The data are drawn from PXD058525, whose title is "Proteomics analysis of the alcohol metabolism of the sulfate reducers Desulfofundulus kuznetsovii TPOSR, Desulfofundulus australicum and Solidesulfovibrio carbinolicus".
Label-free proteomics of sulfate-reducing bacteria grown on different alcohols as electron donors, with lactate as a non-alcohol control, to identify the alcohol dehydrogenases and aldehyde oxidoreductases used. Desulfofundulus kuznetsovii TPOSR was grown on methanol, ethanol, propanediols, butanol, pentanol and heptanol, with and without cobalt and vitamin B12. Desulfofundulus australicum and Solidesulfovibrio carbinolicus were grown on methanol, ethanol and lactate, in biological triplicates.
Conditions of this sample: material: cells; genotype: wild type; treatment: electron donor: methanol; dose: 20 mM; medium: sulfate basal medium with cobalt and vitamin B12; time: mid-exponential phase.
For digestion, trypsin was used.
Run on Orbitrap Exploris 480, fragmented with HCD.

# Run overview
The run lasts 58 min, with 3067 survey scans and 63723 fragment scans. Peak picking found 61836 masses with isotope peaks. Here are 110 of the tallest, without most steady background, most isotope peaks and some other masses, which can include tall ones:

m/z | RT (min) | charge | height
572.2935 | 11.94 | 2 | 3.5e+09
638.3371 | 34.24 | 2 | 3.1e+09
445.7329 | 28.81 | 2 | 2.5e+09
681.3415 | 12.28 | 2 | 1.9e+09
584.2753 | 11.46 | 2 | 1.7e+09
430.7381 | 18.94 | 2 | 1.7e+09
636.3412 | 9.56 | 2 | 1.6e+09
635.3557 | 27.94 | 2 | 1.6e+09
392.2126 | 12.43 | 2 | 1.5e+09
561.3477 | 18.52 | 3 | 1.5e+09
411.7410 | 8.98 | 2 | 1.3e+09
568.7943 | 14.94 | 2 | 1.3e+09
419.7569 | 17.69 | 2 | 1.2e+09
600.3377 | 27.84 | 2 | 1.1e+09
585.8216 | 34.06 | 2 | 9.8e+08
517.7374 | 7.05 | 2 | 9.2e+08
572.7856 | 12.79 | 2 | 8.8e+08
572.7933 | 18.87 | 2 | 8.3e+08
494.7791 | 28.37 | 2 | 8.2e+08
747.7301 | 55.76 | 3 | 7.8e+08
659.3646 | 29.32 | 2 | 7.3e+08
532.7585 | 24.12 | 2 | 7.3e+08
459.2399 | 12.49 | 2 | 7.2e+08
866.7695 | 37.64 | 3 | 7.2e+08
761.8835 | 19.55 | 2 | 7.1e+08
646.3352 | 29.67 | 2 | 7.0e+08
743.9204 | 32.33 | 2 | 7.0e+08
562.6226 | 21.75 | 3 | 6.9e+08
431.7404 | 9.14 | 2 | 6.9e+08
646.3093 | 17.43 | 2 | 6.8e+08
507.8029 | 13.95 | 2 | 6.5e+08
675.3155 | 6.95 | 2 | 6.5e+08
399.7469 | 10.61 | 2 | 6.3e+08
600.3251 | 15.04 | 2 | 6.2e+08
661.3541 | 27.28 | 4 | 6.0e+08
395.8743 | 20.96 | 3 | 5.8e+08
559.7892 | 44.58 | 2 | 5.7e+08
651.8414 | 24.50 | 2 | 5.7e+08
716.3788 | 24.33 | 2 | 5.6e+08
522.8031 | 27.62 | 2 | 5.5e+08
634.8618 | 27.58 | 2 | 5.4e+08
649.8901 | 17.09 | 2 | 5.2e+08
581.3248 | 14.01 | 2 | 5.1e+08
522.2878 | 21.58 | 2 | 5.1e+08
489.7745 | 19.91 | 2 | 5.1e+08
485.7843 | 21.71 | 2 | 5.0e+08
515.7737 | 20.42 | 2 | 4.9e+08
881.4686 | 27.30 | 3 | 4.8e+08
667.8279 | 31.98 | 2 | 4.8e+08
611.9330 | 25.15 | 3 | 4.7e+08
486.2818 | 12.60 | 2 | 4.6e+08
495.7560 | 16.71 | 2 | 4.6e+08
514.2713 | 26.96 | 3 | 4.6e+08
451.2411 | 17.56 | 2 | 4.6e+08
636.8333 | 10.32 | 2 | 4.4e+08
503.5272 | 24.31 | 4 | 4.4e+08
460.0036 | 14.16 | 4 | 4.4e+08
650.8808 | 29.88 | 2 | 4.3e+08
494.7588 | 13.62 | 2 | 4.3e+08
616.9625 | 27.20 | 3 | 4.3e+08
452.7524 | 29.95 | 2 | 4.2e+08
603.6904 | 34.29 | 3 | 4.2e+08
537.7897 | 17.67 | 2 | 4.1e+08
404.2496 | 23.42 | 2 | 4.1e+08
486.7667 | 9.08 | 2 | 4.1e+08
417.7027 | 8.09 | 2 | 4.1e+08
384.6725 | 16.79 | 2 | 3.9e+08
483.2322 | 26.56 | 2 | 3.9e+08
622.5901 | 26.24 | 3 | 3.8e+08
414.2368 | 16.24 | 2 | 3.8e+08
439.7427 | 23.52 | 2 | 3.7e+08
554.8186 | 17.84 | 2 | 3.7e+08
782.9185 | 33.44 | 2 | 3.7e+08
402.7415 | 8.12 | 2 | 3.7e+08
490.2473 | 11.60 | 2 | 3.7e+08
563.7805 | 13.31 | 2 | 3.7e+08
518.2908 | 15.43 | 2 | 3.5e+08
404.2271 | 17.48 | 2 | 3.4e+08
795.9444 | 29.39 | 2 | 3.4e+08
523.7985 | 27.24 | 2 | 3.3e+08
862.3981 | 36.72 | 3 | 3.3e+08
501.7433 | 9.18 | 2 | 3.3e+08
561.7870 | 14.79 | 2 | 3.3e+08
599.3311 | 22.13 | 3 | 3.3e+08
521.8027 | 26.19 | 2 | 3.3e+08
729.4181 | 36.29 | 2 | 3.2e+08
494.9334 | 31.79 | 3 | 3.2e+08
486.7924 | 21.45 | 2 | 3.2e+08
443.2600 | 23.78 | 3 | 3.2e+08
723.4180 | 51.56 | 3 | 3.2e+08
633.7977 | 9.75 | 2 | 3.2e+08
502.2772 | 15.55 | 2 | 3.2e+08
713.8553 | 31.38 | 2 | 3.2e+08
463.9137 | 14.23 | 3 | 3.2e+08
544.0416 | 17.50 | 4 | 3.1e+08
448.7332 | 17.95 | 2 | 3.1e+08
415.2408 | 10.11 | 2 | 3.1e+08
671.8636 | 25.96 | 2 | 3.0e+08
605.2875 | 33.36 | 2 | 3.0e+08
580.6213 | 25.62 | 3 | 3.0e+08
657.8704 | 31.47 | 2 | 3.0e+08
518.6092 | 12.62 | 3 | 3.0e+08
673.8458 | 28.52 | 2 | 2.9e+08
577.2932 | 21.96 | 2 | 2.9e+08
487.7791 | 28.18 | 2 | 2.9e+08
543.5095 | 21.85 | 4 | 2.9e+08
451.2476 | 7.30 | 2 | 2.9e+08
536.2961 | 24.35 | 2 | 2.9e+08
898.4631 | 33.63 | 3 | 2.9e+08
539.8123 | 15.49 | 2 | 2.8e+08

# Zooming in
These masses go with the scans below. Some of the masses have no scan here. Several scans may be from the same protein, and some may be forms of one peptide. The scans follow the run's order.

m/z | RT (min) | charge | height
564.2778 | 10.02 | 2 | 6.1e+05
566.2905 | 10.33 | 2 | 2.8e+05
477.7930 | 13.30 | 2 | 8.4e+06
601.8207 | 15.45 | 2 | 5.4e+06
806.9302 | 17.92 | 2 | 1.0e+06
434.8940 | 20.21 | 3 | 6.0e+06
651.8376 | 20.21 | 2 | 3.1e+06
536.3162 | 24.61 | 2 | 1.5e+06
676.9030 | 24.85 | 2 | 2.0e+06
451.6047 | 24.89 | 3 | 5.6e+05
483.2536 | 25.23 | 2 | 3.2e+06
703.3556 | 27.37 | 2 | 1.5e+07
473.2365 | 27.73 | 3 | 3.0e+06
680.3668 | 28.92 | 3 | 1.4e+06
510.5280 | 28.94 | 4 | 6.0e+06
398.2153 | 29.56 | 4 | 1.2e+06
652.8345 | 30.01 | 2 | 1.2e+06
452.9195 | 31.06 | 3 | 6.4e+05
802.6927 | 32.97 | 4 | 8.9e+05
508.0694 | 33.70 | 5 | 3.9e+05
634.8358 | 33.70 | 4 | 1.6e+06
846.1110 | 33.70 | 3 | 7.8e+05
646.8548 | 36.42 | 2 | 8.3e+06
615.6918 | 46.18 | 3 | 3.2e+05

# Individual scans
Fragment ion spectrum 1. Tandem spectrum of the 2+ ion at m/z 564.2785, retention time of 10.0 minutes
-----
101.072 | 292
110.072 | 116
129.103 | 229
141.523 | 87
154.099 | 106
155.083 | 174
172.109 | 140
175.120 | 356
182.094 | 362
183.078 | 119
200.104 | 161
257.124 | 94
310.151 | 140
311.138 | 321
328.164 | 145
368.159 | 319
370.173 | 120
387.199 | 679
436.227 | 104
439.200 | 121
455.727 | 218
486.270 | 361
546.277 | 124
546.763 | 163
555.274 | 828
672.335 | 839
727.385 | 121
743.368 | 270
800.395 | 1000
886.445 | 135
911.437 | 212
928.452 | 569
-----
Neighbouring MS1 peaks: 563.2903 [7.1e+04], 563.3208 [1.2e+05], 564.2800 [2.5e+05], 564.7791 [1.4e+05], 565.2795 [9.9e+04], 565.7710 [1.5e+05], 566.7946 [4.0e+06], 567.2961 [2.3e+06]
Top hit: QAQGAGEVPDR - almost certain
Fragment ions: 101.072 -> a_1+, 172.109 -> a_2+, 175.120 -> y_1+, 182.094 -> b_2-H2O+, 183.078 -> b_2-NH3+, 200.104 -> b_2+, 257.124 -> internal AQG, 310.151 -> b_3-H2O+, 311.138 -> b_3-NH3+, 328.164 -> b_3+, 368.159 -> b_4-NH3+, 370.173 -> y_3-NH3+, 387.199 -> y_3+, 439.200 -> b_5-NH3+, 455.727 -> y_9-H2O++, 486.270 -> y_4+, 555.274 -> precursor-H2O++, 672.335 -> y_6+, 743.368 -> y_7+, 800.395 -> y_8+, 928.452 -> y_9+

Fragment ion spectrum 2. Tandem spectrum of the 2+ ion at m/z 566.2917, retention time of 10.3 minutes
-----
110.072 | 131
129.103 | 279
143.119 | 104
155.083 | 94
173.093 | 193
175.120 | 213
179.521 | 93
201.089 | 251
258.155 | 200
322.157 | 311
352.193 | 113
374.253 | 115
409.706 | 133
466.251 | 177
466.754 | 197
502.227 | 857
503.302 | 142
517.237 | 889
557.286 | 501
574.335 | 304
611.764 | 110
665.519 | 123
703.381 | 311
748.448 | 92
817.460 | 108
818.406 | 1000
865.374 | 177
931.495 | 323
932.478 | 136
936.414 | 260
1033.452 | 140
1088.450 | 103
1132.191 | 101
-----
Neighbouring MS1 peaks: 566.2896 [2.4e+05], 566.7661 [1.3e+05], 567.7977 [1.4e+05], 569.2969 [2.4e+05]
Top hit: EAIDEAEAKR - almost certain
Fragment ions: 173.093 -> a_2+, 175.120 -> y_1+, 201.089 -> b_2+, 352.193 -> y_6++, 374.253 -> y_3+, 409.706 -> y_7++, 466.251 -> y_8++, 466.754 -> y_8++ M+1, 503.302 -> y_4+, 557.286 -> precursor-H2O++, 574.335 -> y_5+, 703.381 -> y_6+, 818.406 -> y_7+, 931.495 -> y_8+

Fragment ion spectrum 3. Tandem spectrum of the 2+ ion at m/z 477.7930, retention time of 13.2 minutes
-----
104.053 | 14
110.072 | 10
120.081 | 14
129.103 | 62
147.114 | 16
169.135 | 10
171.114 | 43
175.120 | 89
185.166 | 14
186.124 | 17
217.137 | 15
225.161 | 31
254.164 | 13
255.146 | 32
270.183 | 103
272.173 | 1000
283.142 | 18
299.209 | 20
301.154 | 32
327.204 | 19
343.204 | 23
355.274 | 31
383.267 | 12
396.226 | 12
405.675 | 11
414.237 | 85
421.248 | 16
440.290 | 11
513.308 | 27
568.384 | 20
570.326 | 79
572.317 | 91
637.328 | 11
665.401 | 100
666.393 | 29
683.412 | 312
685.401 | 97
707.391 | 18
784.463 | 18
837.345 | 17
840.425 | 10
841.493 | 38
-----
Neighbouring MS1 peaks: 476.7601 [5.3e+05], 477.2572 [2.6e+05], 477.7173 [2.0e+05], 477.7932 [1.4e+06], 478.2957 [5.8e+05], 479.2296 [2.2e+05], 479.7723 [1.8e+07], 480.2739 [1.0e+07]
Top hit: IGVIGKDPR - almost certain
Fragment ions: 171.114 -> b_2+, 175.120 -> y_1+, 186.124 -> internal GK, 254.164 -> y_2-H2O+, 255.146 -> y_2-NH3+, 270.183 -> b_3+, 272.173 -> y_2+, 299.209 -> internal IGK, 301.154 -> internal GKD, 327.204 -> internal GVIG, 343.204 -> y_6++, 355.274 -> a_4+, 383.267 -> b_4+, 414.237 -> internal IGKD, 421.248 -> y_8++, 440.290 -> b_5+, 568.384 -> b_6+, 572.317 -> y_5+, 665.401 -> b_7-H2O+, 683.412 -> b_7+, 685.401 -> y_6+, 784.463 -> y_7+, 841.493 -> y_8+

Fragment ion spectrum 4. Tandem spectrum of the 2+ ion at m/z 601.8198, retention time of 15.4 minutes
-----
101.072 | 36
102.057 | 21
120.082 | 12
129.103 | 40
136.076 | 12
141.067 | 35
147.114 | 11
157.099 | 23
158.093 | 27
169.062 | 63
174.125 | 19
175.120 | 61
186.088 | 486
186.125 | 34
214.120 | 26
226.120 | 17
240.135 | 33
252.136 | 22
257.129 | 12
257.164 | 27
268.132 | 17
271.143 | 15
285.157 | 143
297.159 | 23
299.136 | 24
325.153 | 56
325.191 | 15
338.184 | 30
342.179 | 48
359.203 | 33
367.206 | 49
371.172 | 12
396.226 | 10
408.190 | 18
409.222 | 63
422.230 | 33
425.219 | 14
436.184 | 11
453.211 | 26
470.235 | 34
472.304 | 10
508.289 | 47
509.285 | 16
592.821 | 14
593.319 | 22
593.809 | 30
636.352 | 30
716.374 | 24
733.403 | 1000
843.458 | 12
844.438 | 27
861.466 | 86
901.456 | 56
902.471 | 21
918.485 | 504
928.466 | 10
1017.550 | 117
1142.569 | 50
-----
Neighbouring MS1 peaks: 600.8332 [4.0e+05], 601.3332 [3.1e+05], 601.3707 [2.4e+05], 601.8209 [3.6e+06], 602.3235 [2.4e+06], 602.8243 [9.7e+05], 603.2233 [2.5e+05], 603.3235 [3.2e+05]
Top hit: no peptide assigned

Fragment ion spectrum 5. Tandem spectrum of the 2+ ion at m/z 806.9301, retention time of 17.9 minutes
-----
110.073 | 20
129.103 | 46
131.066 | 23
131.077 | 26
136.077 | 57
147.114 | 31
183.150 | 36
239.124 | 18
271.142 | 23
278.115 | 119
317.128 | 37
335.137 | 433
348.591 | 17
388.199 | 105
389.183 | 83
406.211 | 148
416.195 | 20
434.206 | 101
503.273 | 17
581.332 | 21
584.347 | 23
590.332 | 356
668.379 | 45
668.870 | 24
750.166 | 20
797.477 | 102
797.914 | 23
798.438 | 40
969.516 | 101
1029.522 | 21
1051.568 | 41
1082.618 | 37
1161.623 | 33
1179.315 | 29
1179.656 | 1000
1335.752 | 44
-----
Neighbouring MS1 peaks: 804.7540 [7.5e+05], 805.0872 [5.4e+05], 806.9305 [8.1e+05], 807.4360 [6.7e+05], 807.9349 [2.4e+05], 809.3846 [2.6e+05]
Top hit: YNGVPIGDGRPGPVSK - highly likely
Fragment ions: 129.103 -> y_1-H2O+, 136.077 -> imm Y, 147.114 -> y_1+, 271.142 -> internal NGV, 278.115 -> b_2+, 317.128 -> b_3-H2O+, 335.137 -> b_3+, 406.211 -> a_4+, 416.195 -> b_4-H2O+, 434.206 -> b_4+, 581.332 -> y_12-H2O++, 584.347 -> y_6+, 590.332 -> y_12++, 668.379 -> y_14++, 797.477 -> y_8+, 969.516 -> y_10+, 1029.522 -> b_10+, 1082.618 -> y_11+, 1179.656 -> y_12+, 1335.752 -> y_14+

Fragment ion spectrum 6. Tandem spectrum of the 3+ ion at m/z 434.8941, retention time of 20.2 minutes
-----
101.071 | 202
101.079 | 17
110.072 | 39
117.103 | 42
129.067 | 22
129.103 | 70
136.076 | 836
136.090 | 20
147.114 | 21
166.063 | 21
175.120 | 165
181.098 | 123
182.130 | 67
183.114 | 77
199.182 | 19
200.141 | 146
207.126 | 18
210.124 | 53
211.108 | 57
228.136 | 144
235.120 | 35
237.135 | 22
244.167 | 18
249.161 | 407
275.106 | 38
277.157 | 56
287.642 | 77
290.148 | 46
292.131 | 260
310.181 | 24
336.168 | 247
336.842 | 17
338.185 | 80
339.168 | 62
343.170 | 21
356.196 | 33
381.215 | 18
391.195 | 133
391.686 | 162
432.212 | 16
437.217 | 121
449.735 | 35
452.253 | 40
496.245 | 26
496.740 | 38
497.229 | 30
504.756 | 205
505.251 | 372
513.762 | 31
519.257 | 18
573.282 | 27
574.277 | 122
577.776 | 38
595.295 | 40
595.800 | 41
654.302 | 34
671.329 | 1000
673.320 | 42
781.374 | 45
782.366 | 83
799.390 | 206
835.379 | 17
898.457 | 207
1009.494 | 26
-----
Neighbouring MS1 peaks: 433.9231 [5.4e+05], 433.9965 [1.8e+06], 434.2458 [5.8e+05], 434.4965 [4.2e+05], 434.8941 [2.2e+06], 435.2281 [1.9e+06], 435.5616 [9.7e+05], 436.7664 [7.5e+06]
Top hit: LYQVQPHFDR - almost certain
Fragment ions: 101.071 -> imm Q, 110.072 -> imm H, 136.076 -> imm Y, 175.120 -> y_1+, 200.141 -> internal QV-CO, 207.126 -> internal PH-CO, 228.136 -> internal QV, 235.120 -> internal PH, 249.161 -> a_2+, 277.157 -> b_2+, 287.642 -> y_4++, 290.148 -> y_2+, 292.131 -> internal YQ, 336.168 -> y_5++, 356.196 -> internal QVQ, 391.195 -> y_6-H2O++, 391.686 -> y_6-NH3++, 437.217 -> y_3+, 449.735 -> y_7++, 504.756 -> y_8-H2O++, 505.251 -> y_8-NH3++, 513.762 -> y_8++, 519.257 -> internal YQVQ, 574.277 -> y_4+, 595.295 -> y_9++, 595.800 -> y_9++ M+1, 654.302 -> y_5-NH3+, 671.329 -> y_5+, 781.374 -> y_6-H2O+, 782.366 -> y_6-NH3+, 799.390 -> y_6+, 898.457 -> y_7+, 1009.494 -> y_8-NH3+

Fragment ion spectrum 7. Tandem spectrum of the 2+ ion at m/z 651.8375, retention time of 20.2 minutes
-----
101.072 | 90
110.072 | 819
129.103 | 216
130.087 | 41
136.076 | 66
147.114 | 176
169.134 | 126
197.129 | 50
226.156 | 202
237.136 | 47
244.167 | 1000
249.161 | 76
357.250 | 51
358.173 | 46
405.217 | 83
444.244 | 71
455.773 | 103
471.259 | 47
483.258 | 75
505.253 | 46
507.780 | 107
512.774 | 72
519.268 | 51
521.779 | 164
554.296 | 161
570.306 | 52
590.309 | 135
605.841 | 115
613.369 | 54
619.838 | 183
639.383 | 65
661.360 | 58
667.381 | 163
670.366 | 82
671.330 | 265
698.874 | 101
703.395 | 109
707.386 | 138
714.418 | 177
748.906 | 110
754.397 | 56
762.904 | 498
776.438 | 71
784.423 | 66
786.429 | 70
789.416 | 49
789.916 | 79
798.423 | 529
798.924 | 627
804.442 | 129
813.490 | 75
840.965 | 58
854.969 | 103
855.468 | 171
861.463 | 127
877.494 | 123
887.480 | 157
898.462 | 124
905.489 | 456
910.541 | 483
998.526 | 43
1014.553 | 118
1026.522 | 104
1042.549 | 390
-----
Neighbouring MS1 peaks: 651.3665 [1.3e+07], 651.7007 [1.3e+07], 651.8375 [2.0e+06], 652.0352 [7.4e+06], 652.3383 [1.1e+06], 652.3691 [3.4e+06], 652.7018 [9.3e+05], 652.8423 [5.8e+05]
Top hit: LYQVQPHFDR - highly likely
Fragment ions: 101.072 -> imm Q, 110.072 -> imm H, 136.076 -> imm Y, 249.161 -> a_2+, 405.217 -> b_3+, 505.253 -> y_8-NH3++, 671.330 -> y_5+, 898.462 -> y_7+, 1026.522 -> y_8+
Likely interfering peptide: RFTNALTTHPVTGQALPK (3+, m/z 651.37): 147.114 -> y_1+, 244.167 -> y_2+, 357.250 -> y_3+, 519.268 -> b_4+, 590.309 -> b_5+, 613.369 -> y_6+, 714.418 -> y_7+, 905.489 -> b_8+, 910.541 -> y_9+, 1042.549 -> b_9+

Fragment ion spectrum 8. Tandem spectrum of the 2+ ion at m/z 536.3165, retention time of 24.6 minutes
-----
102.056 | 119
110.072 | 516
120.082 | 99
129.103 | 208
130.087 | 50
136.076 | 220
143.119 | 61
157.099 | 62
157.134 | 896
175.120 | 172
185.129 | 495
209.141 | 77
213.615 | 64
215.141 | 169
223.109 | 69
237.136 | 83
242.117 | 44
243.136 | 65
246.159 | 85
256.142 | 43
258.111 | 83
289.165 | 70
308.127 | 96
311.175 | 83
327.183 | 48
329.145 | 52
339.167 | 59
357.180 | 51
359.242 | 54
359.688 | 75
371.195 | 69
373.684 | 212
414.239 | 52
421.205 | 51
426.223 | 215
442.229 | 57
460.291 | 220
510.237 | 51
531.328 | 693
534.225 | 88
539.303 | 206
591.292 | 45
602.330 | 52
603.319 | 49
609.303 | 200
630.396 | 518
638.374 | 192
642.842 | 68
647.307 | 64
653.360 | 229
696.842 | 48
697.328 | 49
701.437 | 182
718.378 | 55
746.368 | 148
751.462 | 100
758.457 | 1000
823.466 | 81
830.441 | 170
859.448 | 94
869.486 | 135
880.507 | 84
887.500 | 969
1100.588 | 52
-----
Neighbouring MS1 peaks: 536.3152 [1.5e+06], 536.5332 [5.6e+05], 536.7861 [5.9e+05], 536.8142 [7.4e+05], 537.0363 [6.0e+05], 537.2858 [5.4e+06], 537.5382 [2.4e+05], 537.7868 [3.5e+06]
Top hit: ALEGAVATLAR - almost certain
Fragment ions: 102.056 -> imm E, 157.134 -> a_2+, 175.120 -> y_1+, 185.129 -> b_2+, 215.141 -> internal TL, 243.136 -> internal LE, 246.159 -> y_2+, 258.111 -> internal EGA, 357.180 -> internal EGAV, 359.242 -> y_3+, 371.195 -> b_4+, 414.239 -> a_5+, 442.229 -> b_5+, 460.291 -> y_4+, 531.328 -> y_5+, 630.396 -> y_6+, 701.437 -> y_7+, 758.457 -> y_8+, 869.486 -> y_9-H2O+, 887.500 -> y_9+
Likely interfering peptide: HVGVSEHIPSGYEIVIHGGR (4+, m/z 536.53): 237.136 -> b_2+, 289.165 -> y_3+, 426.223 -> y_4+, 609.303 -> b_6+, 638.374 -> y_6+, 746.368 -> b_7+, 751.462 -> y_7+, 859.448 -> b_8+, 880.507 -> y_8+, 1100.588 -> y_10+

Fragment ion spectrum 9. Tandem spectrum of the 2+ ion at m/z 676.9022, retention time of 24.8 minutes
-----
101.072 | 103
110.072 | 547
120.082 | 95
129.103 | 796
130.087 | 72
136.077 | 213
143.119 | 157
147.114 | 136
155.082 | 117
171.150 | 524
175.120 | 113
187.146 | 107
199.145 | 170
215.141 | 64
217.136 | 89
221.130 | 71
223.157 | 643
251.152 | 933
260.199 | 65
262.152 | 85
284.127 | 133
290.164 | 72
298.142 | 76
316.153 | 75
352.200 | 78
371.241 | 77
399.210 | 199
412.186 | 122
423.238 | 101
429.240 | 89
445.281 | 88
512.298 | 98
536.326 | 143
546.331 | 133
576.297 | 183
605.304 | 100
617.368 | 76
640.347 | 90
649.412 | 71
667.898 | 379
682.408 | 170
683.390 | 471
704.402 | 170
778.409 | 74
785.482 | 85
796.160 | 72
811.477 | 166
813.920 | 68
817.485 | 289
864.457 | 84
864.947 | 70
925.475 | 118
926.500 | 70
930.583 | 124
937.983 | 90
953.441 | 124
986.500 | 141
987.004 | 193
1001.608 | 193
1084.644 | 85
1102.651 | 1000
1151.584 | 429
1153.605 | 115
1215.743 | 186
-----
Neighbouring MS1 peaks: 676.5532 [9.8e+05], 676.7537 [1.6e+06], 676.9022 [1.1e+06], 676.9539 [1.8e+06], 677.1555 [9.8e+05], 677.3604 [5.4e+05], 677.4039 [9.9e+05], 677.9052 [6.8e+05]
Top hit: HLTAILSATGQLK - almost certain
Fragment ions: 101.072 -> imm Q, 110.072 -> imm H, 129.103 -> y_1-H2O+, 130.087 -> y_1-NH3+, 147.114 -> y_1+, 187.146 -> internal LT-CO, 215.141 -> internal LT, 223.157 -> a_2+, 251.152 -> b_2+, 260.199 -> y_2+, 352.200 -> b_3+, 423.238 -> b_4+, 445.281 -> y_4+, 536.326 -> b_5+, 546.331 -> y_5+, 617.368 -> y_6+, 649.412 -> b_6+, 667.898 -> precursor-H2O++, 704.402 -> y_7+, 817.485 -> y_8+, 930.583 -> y_9+, 1001.608 -> y_10+, 1084.644 -> y_11-H2O+, 1102.651 -> y_11+, 1215.743 -> y_12+
Likely interfering peptide: VVPGEQTYYKGGKPFTAFEKPENEGLIHSR (5+, m/z 676.55): 175.120 -> y_1+, 199.145 -> b_2+, 262.152 -> y_2+, 399.210 -> y_3+, 512.298 -> y_4+, 682.408 -> y_6+, 1151.584 -> y_10+

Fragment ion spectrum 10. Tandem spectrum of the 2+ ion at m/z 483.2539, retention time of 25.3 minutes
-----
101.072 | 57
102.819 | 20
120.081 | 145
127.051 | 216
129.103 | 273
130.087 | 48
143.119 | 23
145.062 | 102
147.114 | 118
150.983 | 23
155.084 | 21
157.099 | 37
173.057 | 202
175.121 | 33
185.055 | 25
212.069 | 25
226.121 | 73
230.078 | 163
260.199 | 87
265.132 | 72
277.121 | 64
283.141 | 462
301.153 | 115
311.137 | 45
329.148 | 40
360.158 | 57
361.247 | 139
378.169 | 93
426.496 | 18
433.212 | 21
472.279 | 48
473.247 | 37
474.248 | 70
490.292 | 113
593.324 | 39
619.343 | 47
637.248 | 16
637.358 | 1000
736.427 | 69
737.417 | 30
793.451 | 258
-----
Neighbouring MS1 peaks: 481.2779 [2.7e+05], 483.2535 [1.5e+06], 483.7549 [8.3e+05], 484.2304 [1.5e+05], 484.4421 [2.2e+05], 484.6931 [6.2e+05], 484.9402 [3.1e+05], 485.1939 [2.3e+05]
Top hit: GDGVFETLK - almost certain
Fragment ions: 120.081 -> imm F, 129.103 -> y_1-H2O+, 130.087 -> y_1-NH3+, 145.062 -> a_2+, 147.114 -> y_1+, 157.099 -> internal GV, 173.057 -> b_2+, 212.069 -> b_3-H2O+, 230.078 -> b_3+, 260.199 -> y_2+, 277.121 -> internal FE, 301.153 -> a_4+, 311.137 -> b_4-H2O+, 329.148 -> b_4+, 360.158 -> internal FET-H2O, 361.247 -> y_3+, 378.169 -> internal FET, 433.212 -> internal GVFE, 472.279 -> y_4-H2O+, 474.248 -> precursor-H2O++, 490.292 -> y_4+, 619.343 -> y_5-H2O+, 637.358 -> y_5+, 736.427 -> y_6+, 793.451 -> y_7+

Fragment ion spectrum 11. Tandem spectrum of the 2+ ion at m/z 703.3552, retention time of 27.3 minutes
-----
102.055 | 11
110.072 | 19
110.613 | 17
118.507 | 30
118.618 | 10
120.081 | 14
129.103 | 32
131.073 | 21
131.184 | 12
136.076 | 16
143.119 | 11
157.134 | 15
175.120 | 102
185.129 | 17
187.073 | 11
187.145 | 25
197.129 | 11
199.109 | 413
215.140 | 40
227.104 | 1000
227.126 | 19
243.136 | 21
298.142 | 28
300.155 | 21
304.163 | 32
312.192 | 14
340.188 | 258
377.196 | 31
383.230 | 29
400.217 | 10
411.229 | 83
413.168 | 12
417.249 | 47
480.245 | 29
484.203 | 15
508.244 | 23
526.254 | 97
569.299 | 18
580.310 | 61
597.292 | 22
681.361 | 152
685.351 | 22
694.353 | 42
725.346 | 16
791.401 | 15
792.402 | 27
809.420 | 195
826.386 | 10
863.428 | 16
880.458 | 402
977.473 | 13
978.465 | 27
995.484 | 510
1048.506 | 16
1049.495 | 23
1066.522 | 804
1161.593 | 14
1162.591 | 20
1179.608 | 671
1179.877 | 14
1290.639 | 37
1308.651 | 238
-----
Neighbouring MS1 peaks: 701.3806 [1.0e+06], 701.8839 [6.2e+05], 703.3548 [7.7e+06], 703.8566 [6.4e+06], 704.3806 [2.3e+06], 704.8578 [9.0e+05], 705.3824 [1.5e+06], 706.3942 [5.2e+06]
Top hit: PEIADAQTYLER - almost certain
Fragment ions: 102.055 -> imm E, 136.076 -> imm Y, 157.134 -> internal IA-CO, 175.120 -> y_1+, 185.129 -> internal IA, 187.073 -> internal AD, 199.109 -> a_2+, 215.140 -> internal EI-CO, 227.104 -> b_2+, 243.136 -> internal EI, 300.155 -> internal IAD, 304.163 -> y_2+, 312.192 -> a_3+, 340.188 -> b_3+, 383.230 -> a_4+, 400.217 -> y_3-NH3+, 411.229 -> b_4+, 417.249 -> y_3+, 508.244 -> b_5-H2O+, 526.254 -> b_5+, 569.299 -> a_6+, 580.310 -> y_4+, 597.292 -> b_6+, 681.361 -> y_5+, 694.353 -> precursor-H2O++, 725.346 -> b_7+, 809.420 -> y_6+, 863.428 -> y_7-NH3+, 880.458 -> y_7+, 977.473 -> y_8-H2O+, 978.465 -> y_8-NH3+, 995.484 -> y_8+, 1048.506 -> y_9-H2O+, 1049.495 -> y_9-NH3+, 1066.522 -> y_9+, 1161.593 -> y_10-H2O+, 1162.591 -> y_10-NH3+, 1179.608 -> y_10+, 1290.639 -> y_11-H2O+, 1308.651 -> y_11+

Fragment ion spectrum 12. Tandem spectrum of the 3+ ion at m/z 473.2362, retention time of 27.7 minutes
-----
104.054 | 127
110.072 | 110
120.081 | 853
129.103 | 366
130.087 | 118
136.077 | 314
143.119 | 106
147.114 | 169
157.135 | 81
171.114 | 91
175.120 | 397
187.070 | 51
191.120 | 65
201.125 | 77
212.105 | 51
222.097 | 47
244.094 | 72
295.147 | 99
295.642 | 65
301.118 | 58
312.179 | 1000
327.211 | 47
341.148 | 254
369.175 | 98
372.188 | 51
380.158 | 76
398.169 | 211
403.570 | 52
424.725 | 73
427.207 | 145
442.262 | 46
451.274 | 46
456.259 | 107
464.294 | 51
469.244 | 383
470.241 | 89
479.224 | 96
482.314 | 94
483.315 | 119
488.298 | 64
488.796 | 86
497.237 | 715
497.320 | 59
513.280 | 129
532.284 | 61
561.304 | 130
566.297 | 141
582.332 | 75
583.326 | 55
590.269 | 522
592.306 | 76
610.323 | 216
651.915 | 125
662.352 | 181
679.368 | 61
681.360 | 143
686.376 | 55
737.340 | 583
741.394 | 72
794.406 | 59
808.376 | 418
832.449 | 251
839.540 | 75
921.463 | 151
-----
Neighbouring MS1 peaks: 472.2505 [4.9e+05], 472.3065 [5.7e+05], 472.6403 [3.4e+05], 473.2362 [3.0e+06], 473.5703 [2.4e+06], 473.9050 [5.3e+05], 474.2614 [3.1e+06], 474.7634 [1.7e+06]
Top hit: PGGEGVLAFYDHR - almost certain
Fragment ions: 110.072 -> imm H, 120.081 -> imm F, 136.077 -> imm Y, 175.120 -> y_1+, 212.105 -> b_3+, 244.094 -> internal GGE, 295.642 -> y_4++, 301.118 -> internal GGEG, 312.179 -> y_2+, 341.148 -> b_4+, 369.175 -> y_5++, 380.158 -> b_5-H2O+, 398.169 -> b_5+, 427.207 -> y_3+, 469.244 -> a_6+, 479.224 -> b_6-H2O+, 497.237 -> b_6+, 582.332 -> a_7+, 590.269 -> y_4+, 592.306 -> b_7-H2O+, 610.323 -> b_7+, 681.360 -> b_8+, 737.340 -> y_5+, 808.376 -> y_6+, 921.463 -> y_7+

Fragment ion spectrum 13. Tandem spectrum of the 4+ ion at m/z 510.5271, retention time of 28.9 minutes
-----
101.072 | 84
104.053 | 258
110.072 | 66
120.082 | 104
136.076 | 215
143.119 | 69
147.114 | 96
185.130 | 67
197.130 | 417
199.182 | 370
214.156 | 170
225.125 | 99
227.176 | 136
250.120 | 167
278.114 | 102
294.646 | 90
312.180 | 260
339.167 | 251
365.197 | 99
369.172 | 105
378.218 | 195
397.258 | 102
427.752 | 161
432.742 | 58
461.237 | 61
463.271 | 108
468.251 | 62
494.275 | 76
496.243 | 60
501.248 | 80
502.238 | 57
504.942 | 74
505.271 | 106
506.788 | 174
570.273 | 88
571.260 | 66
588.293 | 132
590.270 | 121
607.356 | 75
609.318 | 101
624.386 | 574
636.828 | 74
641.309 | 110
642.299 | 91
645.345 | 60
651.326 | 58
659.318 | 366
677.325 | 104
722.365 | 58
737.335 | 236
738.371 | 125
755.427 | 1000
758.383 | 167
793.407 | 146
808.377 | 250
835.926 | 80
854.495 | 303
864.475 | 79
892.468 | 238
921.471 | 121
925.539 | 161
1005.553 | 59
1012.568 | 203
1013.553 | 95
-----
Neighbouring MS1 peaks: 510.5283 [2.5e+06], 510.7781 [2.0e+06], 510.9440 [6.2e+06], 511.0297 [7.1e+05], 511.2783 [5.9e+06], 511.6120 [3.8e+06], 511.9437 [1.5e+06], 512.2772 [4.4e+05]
Against scan 12, the neutral mass is about 621.39 Da heavier. The peaks in common include that scan's y_2+, y_4+, y_5+, y_5++, y_6+ and y_7+.
Top hit: LLAAPRPGGEGVLAFYDHR - highly likely
Fragment ions: 110.072 -> imm H, 120.082 -> imm F, 136.076 -> imm Y, 199.182 -> a_2+, 227.176 -> b_2+, 312.180 -> y_2+, 369.172 -> y_5++, 461.237 -> y_7++, 590.270 -> y_4+, 607.356 -> b_13-H2O++, 737.335 -> y_5+, 808.377 -> y_6+, 835.926 -> y_15++, 864.475 -> b_17++, 921.471 -> y_7+
Likely interfering peptide: QLNYSAVMLNHLK (3+, m/z 510.94): 147.114 -> y_1+, 397.258 -> y_3+, 624.386 -> y_5+, 677.325 -> b_6+, 755.427 -> y_6+, 854.495 -> y_7+, 1012.568 -> y_9+

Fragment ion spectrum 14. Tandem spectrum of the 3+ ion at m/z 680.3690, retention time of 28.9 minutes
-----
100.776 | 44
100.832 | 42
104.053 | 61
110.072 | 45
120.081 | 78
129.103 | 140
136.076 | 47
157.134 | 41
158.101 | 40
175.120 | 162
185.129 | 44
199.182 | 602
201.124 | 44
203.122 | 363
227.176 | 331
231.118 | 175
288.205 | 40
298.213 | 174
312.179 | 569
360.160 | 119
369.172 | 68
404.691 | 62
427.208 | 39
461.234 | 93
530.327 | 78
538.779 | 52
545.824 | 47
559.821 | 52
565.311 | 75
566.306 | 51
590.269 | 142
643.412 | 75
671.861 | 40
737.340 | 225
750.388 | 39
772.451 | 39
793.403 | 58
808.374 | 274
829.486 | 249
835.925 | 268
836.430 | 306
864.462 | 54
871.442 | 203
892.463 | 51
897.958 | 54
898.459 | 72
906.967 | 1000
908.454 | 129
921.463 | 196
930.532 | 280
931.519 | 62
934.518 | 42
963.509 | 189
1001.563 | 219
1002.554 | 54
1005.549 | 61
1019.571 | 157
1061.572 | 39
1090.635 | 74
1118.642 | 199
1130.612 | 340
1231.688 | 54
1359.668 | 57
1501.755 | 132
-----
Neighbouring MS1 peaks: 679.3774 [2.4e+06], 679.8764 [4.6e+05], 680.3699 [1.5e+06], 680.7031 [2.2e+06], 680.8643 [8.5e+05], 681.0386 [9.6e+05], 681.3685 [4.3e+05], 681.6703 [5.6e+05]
The same neutral mass as scan 13, in a different charge state and at about the same time. Recurring here: scan 13's y_2+, y_4+, y_5+, y_5++, y_6+, y_7+, y_7++ and y_15++.
Top hit: LLAAPRPGGEGVLAFYDHR - almost certain
Fragment ions: 110.072 -> imm H, 120.081 -> imm F, 136.076 -> imm Y, 157.134 -> internal LA-CO, 175.120 -> y_1+, 185.129 -> internal LA, 199.182 -> a_2+, 227.176 -> b_2+, 298.213 -> b_3+, 312.179 -> y_2+, 369.172 -> y_5++, 404.691 -> y_6++, 427.208 -> y_3+, 461.234 -> y_7++, 559.821 -> b_12++, 590.269 -> y_4+, 737.340 -> y_5+, 808.374 -> y_6+, 835.925 -> y_15++, 836.430 -> y_15++ M+1, 864.462 -> b_17++, 871.442 -> y_16++, 897.958 -> y_17-H2O++, 898.459 -> y_17-NH3++, 906.967 -> y_17++, 921.463 -> y_7+, 963.509 -> y_18++, 1001.563 -> b_11-H2O+, 1019.571 -> b_11+, 1090.635 -> a_12+, 1118.642 -> b_12+

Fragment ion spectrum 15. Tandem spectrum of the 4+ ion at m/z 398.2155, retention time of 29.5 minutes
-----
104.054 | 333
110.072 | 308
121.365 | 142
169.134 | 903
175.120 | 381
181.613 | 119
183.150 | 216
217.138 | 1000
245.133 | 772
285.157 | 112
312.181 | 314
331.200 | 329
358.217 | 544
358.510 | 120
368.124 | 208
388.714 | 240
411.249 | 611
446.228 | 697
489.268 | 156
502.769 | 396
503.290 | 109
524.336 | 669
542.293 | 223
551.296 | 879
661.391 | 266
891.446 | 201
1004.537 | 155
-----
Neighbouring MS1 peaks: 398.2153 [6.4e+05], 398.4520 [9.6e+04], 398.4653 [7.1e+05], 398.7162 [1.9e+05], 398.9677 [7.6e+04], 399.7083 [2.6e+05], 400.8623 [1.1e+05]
Top hit: LMLMPLDDHLVHR - almost certain
Fragment ions: 104.054 -> imm M, 110.072 -> imm H, 175.120 -> y_1+, 217.138 -> a_2+, 245.133 -> b_2+, 312.181 -> y_2+, 331.200 -> y_5++, 358.217 -> b_3+, 368.124 -> internal DDH, 388.714 -> y_6++, 411.249 -> y_3+, 446.228 -> y_7++, 502.769 -> y_8++, 524.336 -> y_4+, 542.293 -> y_9-H2O++, 551.296 -> y_9++, 661.391 -> y_5+, 891.446 -> y_7+, 1004.537 -> y_8+

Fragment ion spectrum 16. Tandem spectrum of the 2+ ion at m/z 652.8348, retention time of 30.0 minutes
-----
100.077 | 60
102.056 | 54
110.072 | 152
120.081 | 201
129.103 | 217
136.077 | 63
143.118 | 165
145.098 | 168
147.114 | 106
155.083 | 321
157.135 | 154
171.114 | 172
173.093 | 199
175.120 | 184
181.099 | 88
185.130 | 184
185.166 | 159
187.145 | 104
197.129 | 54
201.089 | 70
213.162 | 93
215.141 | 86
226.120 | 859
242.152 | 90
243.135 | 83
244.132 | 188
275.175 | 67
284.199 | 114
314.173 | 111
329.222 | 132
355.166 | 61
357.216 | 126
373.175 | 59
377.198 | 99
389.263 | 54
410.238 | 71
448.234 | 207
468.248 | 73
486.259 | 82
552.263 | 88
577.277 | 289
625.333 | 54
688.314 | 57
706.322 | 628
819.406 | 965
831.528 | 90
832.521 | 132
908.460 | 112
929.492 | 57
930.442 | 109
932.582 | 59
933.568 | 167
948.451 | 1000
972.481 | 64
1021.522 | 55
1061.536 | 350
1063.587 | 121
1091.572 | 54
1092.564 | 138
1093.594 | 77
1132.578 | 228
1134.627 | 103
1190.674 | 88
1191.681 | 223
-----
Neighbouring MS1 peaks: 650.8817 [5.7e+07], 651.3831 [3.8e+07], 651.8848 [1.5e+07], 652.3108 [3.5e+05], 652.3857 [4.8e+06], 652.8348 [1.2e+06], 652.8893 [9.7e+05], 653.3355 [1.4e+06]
Top hit: ATALELEEAMAR - almost certain
Fragment ions: 102.056 -> imm E, 145.098 -> a_2+, 155.083 -> b_2-H2O+, 157.135 -> internal AL-CO, 173.093 -> b_2+, 175.120 -> y_1+, 185.130 -> internal AL, 201.089 -> internal EA, 215.141 -> internal LE-CO, 226.120 -> b_3-H2O+, 243.135 -> internal LE, 244.132 -> b_3+, 314.173 -> internal ALE, 329.222 -> a_4+, 357.216 -> b_4+, 377.198 -> y_3+, 448.234 -> y_4+, 468.248 -> b_5-H2O+, 486.259 -> b_5+, 577.277 -> y_5+, 688.314 -> y_6-H2O+, 706.322 -> y_6+, 819.406 -> y_7+, 930.442 -> y_8-H2O+, 948.451 -> y_8+, 1061.536 -> y_9+, 1132.578 -> y_10+

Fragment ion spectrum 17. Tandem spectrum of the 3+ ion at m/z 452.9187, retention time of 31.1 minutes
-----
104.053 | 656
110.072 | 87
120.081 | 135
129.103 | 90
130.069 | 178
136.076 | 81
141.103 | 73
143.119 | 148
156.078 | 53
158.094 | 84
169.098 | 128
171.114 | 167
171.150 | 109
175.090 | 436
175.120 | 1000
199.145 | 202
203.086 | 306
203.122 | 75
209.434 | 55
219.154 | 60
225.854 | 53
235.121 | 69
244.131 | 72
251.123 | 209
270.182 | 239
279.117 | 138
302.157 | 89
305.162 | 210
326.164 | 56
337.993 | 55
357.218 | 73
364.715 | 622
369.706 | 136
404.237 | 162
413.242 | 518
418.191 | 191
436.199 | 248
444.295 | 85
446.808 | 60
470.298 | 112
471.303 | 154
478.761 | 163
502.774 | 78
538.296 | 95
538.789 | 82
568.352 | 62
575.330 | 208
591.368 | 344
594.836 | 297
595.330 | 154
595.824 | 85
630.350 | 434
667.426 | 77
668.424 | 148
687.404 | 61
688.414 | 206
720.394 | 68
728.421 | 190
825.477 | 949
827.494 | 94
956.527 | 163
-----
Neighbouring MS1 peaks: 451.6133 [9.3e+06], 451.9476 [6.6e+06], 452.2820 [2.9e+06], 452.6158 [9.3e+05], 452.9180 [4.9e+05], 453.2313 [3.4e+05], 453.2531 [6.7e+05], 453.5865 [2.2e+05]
Top hit: MAVVMPHGVLFR - almost certain
Fragment ions: 104.053 -> imm M, 110.072 -> imm H, 120.081 -> imm F, 143.119 -> internal AV-CO, 158.094 -> y_1-NH3+, 171.114 -> internal AV, 171.150 -> internal VV-CO, 175.090 -> a_2+, 175.120 -> y_1+, 199.145 -> internal VV, 203.086 -> b_2+, 235.121 -> internal PH, 270.182 -> internal AVV, 302.157 -> b_3+, 305.162 -> y_2-NH3+, 364.715 -> y_6++, 413.242 -> y_7++, 478.761 -> y_8++, 591.368 -> y_5+, 728.421 -> y_6+, 825.477 -> y_7+, 956.527 -> y_8+

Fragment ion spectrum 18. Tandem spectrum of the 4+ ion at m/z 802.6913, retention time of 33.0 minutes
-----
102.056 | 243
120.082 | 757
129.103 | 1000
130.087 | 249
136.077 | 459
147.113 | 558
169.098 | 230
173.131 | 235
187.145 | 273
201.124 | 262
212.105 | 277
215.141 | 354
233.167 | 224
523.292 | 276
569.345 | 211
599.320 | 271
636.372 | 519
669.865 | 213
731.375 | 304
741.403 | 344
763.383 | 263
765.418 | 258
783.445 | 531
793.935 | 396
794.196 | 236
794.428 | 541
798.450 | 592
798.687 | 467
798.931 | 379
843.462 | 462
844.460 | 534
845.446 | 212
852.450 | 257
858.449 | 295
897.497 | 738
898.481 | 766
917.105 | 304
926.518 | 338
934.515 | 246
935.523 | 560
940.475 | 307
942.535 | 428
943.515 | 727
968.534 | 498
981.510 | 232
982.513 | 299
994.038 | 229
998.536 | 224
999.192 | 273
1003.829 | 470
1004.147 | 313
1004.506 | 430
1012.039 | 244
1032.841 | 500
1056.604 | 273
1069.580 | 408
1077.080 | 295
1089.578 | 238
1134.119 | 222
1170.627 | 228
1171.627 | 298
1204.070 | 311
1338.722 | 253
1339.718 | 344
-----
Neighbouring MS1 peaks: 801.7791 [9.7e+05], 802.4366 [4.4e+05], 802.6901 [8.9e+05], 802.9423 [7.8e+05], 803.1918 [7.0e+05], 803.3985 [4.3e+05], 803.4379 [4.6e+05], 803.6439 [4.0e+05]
Top hit: unknown

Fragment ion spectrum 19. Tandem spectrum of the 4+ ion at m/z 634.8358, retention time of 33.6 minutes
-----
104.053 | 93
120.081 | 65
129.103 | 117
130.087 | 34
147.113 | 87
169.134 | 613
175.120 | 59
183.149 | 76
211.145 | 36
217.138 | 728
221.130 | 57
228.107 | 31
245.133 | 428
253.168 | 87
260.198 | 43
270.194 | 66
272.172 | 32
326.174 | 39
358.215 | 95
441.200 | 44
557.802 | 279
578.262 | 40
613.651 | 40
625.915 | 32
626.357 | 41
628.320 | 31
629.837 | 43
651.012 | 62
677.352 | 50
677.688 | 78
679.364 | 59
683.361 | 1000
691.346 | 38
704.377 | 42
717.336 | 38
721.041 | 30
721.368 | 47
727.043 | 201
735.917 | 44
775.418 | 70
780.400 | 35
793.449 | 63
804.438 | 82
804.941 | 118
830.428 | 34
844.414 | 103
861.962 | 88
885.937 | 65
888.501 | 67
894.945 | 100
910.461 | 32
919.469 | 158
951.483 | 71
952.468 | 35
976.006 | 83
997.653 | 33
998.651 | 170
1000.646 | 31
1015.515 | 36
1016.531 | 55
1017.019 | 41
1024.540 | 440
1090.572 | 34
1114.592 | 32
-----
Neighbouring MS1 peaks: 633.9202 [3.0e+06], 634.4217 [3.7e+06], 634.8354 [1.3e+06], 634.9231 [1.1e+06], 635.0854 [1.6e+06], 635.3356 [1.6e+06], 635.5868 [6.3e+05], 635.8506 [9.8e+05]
Against scan 15, this peptide measures about 946.48 Da heavier. Recurring here: that scan's b_2+ and b_3+. Moved by the same mass, divided by the ion's charge: scan 15's y_5++ to 804.438 (y_14++ here), y_6++ to 861.962 (y_15++ here), y_7++ to 919.469 (y_16++ here), y_8++ to 976.006 (y_17++ here), y_9++ to 1024.540 (y_18++ here).
Top hit: LMLMPLDDHLVHRGDGVFETLK - almost certain
Fragment ions: 104.053 -> imm M, 120.081 -> imm F, 129.103 -> y_1-H2O+, 130.087 -> y_1-NH3+, 147.113 -> y_1+, 183.149 -> internal PL-CO, 211.145 -> internal PL, 217.138 -> a_2+, 245.133 -> b_2+, 260.198 -> y_2+, 326.174 -> internal PLD, 358.215 -> b_3+, 441.200 -> internal PLDD, 578.262 -> internal PLDDH, 629.837 -> y_11++, 651.012 -> y_17+++, 679.364 -> y_12++, 683.361 -> y_18+++, 691.346 -> internal PLDDHL, 727.043 -> y_19+++, 735.917 -> y_13++, 793.449 -> y_7+, 804.438 -> y_14++, 804.941 -> y_14++ M+1, 861.962 -> y_15++, 910.461 -> y_16-H2O++, 919.469 -> y_16++, 976.006 -> y_17++, 1015.515 -> b_18-NH3++, 1024.540 -> y_18++

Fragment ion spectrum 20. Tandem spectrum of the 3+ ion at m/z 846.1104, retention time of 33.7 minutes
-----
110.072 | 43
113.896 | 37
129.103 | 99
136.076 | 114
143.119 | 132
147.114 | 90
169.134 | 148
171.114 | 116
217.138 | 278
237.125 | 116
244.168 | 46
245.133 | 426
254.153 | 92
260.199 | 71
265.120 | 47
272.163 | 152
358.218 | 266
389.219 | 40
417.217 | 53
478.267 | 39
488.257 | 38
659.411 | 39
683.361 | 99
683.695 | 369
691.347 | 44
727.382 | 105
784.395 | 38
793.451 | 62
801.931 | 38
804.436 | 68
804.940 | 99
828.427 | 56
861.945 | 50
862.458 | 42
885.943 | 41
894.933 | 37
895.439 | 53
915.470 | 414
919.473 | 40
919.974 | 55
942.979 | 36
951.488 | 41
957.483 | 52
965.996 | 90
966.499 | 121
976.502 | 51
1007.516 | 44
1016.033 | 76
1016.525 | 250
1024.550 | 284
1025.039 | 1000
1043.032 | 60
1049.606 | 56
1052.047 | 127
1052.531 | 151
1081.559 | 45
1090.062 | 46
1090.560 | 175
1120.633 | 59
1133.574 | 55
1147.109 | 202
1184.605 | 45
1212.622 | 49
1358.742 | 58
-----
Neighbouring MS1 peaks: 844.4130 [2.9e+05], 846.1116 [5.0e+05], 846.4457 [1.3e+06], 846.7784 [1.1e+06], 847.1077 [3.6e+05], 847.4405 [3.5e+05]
Same neutral mass as scan 19, at another charge and at about the same time. Recurring here: that scan's b_2+, b_3+, y_1+, y_2+, y_7+, y_14++, y_16++ and y_18++.
Top hit: LMLMPLDDHLVHRGDGVFETLK - highly likely
Fragment ions: 110.072 -> imm H, 129.103 -> y_1-H2O+, 147.114 -> y_1+, 217.138 -> a_2+, 245.133 -> b_2+, 260.199 -> y_2+, 358.218 -> b_3+, 691.347 -> internal PLDDHL, 793.451 -> y_7+, 804.436 -> y_14++, 804.940 -> y_14++ M+1, 919.473 -> y_16++, 919.974 -> y_16++ M+1, 1016.033 -> y_18-NH3++, 1024.550 -> y_18++, 1090.062 -> y_19++

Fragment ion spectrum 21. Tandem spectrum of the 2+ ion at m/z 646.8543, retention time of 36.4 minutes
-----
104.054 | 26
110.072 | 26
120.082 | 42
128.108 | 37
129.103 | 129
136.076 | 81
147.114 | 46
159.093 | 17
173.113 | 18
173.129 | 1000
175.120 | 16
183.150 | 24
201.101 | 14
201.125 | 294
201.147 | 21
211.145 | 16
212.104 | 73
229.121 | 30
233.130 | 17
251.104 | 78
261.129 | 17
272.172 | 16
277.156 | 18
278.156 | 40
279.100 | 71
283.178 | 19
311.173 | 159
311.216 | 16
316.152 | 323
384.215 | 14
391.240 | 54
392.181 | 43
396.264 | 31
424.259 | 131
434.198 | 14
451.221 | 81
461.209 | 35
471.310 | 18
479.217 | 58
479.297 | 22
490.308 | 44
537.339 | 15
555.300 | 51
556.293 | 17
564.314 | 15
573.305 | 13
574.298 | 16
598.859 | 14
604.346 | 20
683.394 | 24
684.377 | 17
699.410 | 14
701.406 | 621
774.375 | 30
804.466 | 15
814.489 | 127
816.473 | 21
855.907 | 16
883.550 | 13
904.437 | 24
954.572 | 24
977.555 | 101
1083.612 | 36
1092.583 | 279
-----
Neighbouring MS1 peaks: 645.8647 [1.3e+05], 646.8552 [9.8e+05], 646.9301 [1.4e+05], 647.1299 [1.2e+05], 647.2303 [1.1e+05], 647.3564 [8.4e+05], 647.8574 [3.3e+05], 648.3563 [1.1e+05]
Top hit: SIDYLPNVLMK - almost certain
Fragment ions: 104.054 -> imm M, 129.103 -> y_1-H2O+, 136.076 -> imm Y, 147.114 -> y_1+, 173.129 -> a_2+, 183.150 -> internal LP-CO, 201.125 -> b_2+, 211.145 -> internal LP, 212.104 -> internal PN, 229.121 -> internal ID, 251.104 -> internal DY-CO, 261.129 -> y_2-NH3+, 277.156 -> internal YL, 278.156 -> y_2+, 279.100 -> internal DY, 311.173 -> internal PNV, 316.152 -> b_3+, 391.240 -> y_3+, 392.181 -> internal IDY, 424.259 -> internal LPNV, 451.221 -> a_4+, 461.209 -> b_4-H2O+, 479.217 -> b_4+, 490.308 -> y_4+, 555.300 -> internal PNVLM, 684.377 -> y_6-NH3+, 701.406 -> y_6+, 814.489 -> y_7+, 977.555 -> y_8+, 1092.583 -> y_9+

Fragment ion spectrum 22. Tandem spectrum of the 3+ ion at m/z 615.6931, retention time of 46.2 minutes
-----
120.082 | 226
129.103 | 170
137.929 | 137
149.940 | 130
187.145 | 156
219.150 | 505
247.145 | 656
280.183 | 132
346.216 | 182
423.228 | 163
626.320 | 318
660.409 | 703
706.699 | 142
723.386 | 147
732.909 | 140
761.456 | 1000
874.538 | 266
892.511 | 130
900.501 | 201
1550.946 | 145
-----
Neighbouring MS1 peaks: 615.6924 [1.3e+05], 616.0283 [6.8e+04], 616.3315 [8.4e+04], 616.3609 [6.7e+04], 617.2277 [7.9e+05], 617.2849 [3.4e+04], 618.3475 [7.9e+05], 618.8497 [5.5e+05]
Top hit: FVVPELTNALTGTTLLR - highly likely
Fragment ions: 120.082 -> imm F, 219.150 -> a_2+, 247.145 -> b_2+, 346.216 -> b_3+, 626.320 -> internal PELTNA, 660.409 -> y_6+, 761.456 -> y_7+, 874.538 -> y_8+

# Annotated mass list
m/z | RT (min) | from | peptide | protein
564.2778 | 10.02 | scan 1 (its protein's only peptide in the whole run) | QAQGAGEVPDR | Flavodoxin family protein (A0A4P6HJ64) (rests on one peptide)
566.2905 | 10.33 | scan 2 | EAIDEAEAKR | site-specific DNA-methyltransferase (adenine-specific) (A0A4P6HJI1)
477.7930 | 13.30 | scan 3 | IGVIGKDPR | 4-amino-4-deoxychorismate lyase (A0A4P6HLW6)
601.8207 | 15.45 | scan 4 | unknown | -
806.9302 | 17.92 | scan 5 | YNGVPIGDGRPGPVSK | 4-amino-4-deoxychorismate lyase (A0A4P6HLW6)
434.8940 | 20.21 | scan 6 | LYQVQPHFDR | 4-amino-4-deoxychorismate lyase (A0A4P6HLW6)
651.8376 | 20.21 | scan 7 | LYQVQPHFDR | 4-amino-4-deoxychorismate lyase (A0A4P6HLW6)
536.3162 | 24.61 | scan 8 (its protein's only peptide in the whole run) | ALEGAVATLAR | Methyltransferase FkbM domain-containing protein (A0A4V0YQJ7) (rests on one peptide)
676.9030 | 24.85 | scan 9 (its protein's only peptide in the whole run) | HLTAILSATGQLK | Chemotaxis protein CheX (A0A4P6HN04) (rests on one peptide)
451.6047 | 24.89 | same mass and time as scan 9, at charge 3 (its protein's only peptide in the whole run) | HLTAILSATGQLK | Chemotaxis protein CheX (A0A4P6HN04) (rests on one peptide)
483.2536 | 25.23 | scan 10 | GDGVFETLK | 4-amino-4-deoxychorismate lyase (A0A4P6HLW6)
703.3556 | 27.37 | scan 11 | PEIADAQTYLER | 4-amino-4-deoxychorismate lyase (A0A4P6HLW6)
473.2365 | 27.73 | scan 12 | PGGEGVLAFYDHR | 4-amino-4-deoxychorismate lyase (A0A4P6HLW6)
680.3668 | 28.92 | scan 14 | LLAAPRPGGEGVLAFYDHR | 4-amino-4-deoxychorismate lyase (A0A4P6HLW6)
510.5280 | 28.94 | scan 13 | LLAAPRPGGEGVLAFYDHR | 4-amino-4-deoxychorismate lyase (A0A4P6HLW6)
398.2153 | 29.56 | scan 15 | LMLMPLDDHLVHR | 4-amino-4-deoxychorismate lyase (A0A4P6HLW6)
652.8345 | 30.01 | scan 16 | ATALELEEAMAR | Uncharacterized protein (A0A4V0YR05)
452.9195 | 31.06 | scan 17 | MAVVMPHGVLFR | site-specific DNA-methyltransferase (adenine-specific) (A0A4P6HJI1)
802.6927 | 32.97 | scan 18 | unknown | -
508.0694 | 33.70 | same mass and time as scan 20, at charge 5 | LMLMPLDDHLVHRGDGVFETLK | 4-amino-4-deoxychorismate lyase (A0A4P6HLW6)
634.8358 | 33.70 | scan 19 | LMLMPLDDHLVHRGDGVFETLK | 4-amino-4-deoxychorismate lyase (A0A4P6HLW6)
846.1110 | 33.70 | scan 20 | LMLMPLDDHLVHRGDGVFETLK | 4-amino-4-deoxychorismate lyase (A0A4P6HLW6)
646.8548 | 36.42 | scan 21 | SIDYLPNVLMK | 4-amino-4-deoxychorismate lyase (A0A4P6HLW6)
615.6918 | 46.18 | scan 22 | FVVPELTNALTGTTLLR | 4-amino-4-deoxychorismate lyase (A0A4P6HLW6)

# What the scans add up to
- Scans 2 and 17: 2 peptides of site-specific DNA-methyltransferase (adenine-specific) (C3Y92_08530, A0A4P6HJI1, Solidesulfovibrio carbinolicus). These scans cover residues 339-350 and 811-820 of its 884 residues.
- Scans 3, 5, 6, 7, 10, 11, 12, 13, 14, 15, 19, 20, 21 and 22: 11 peptides of 4-amino-4-deoxychorismate lyase (C3Y92_13555, A0A4P6HLW6, Solidesulfovibrio carbinolicus). These scans cover residues 2-63, 69-78, 176-186, 223-239 and 281-296 of its 313 residues.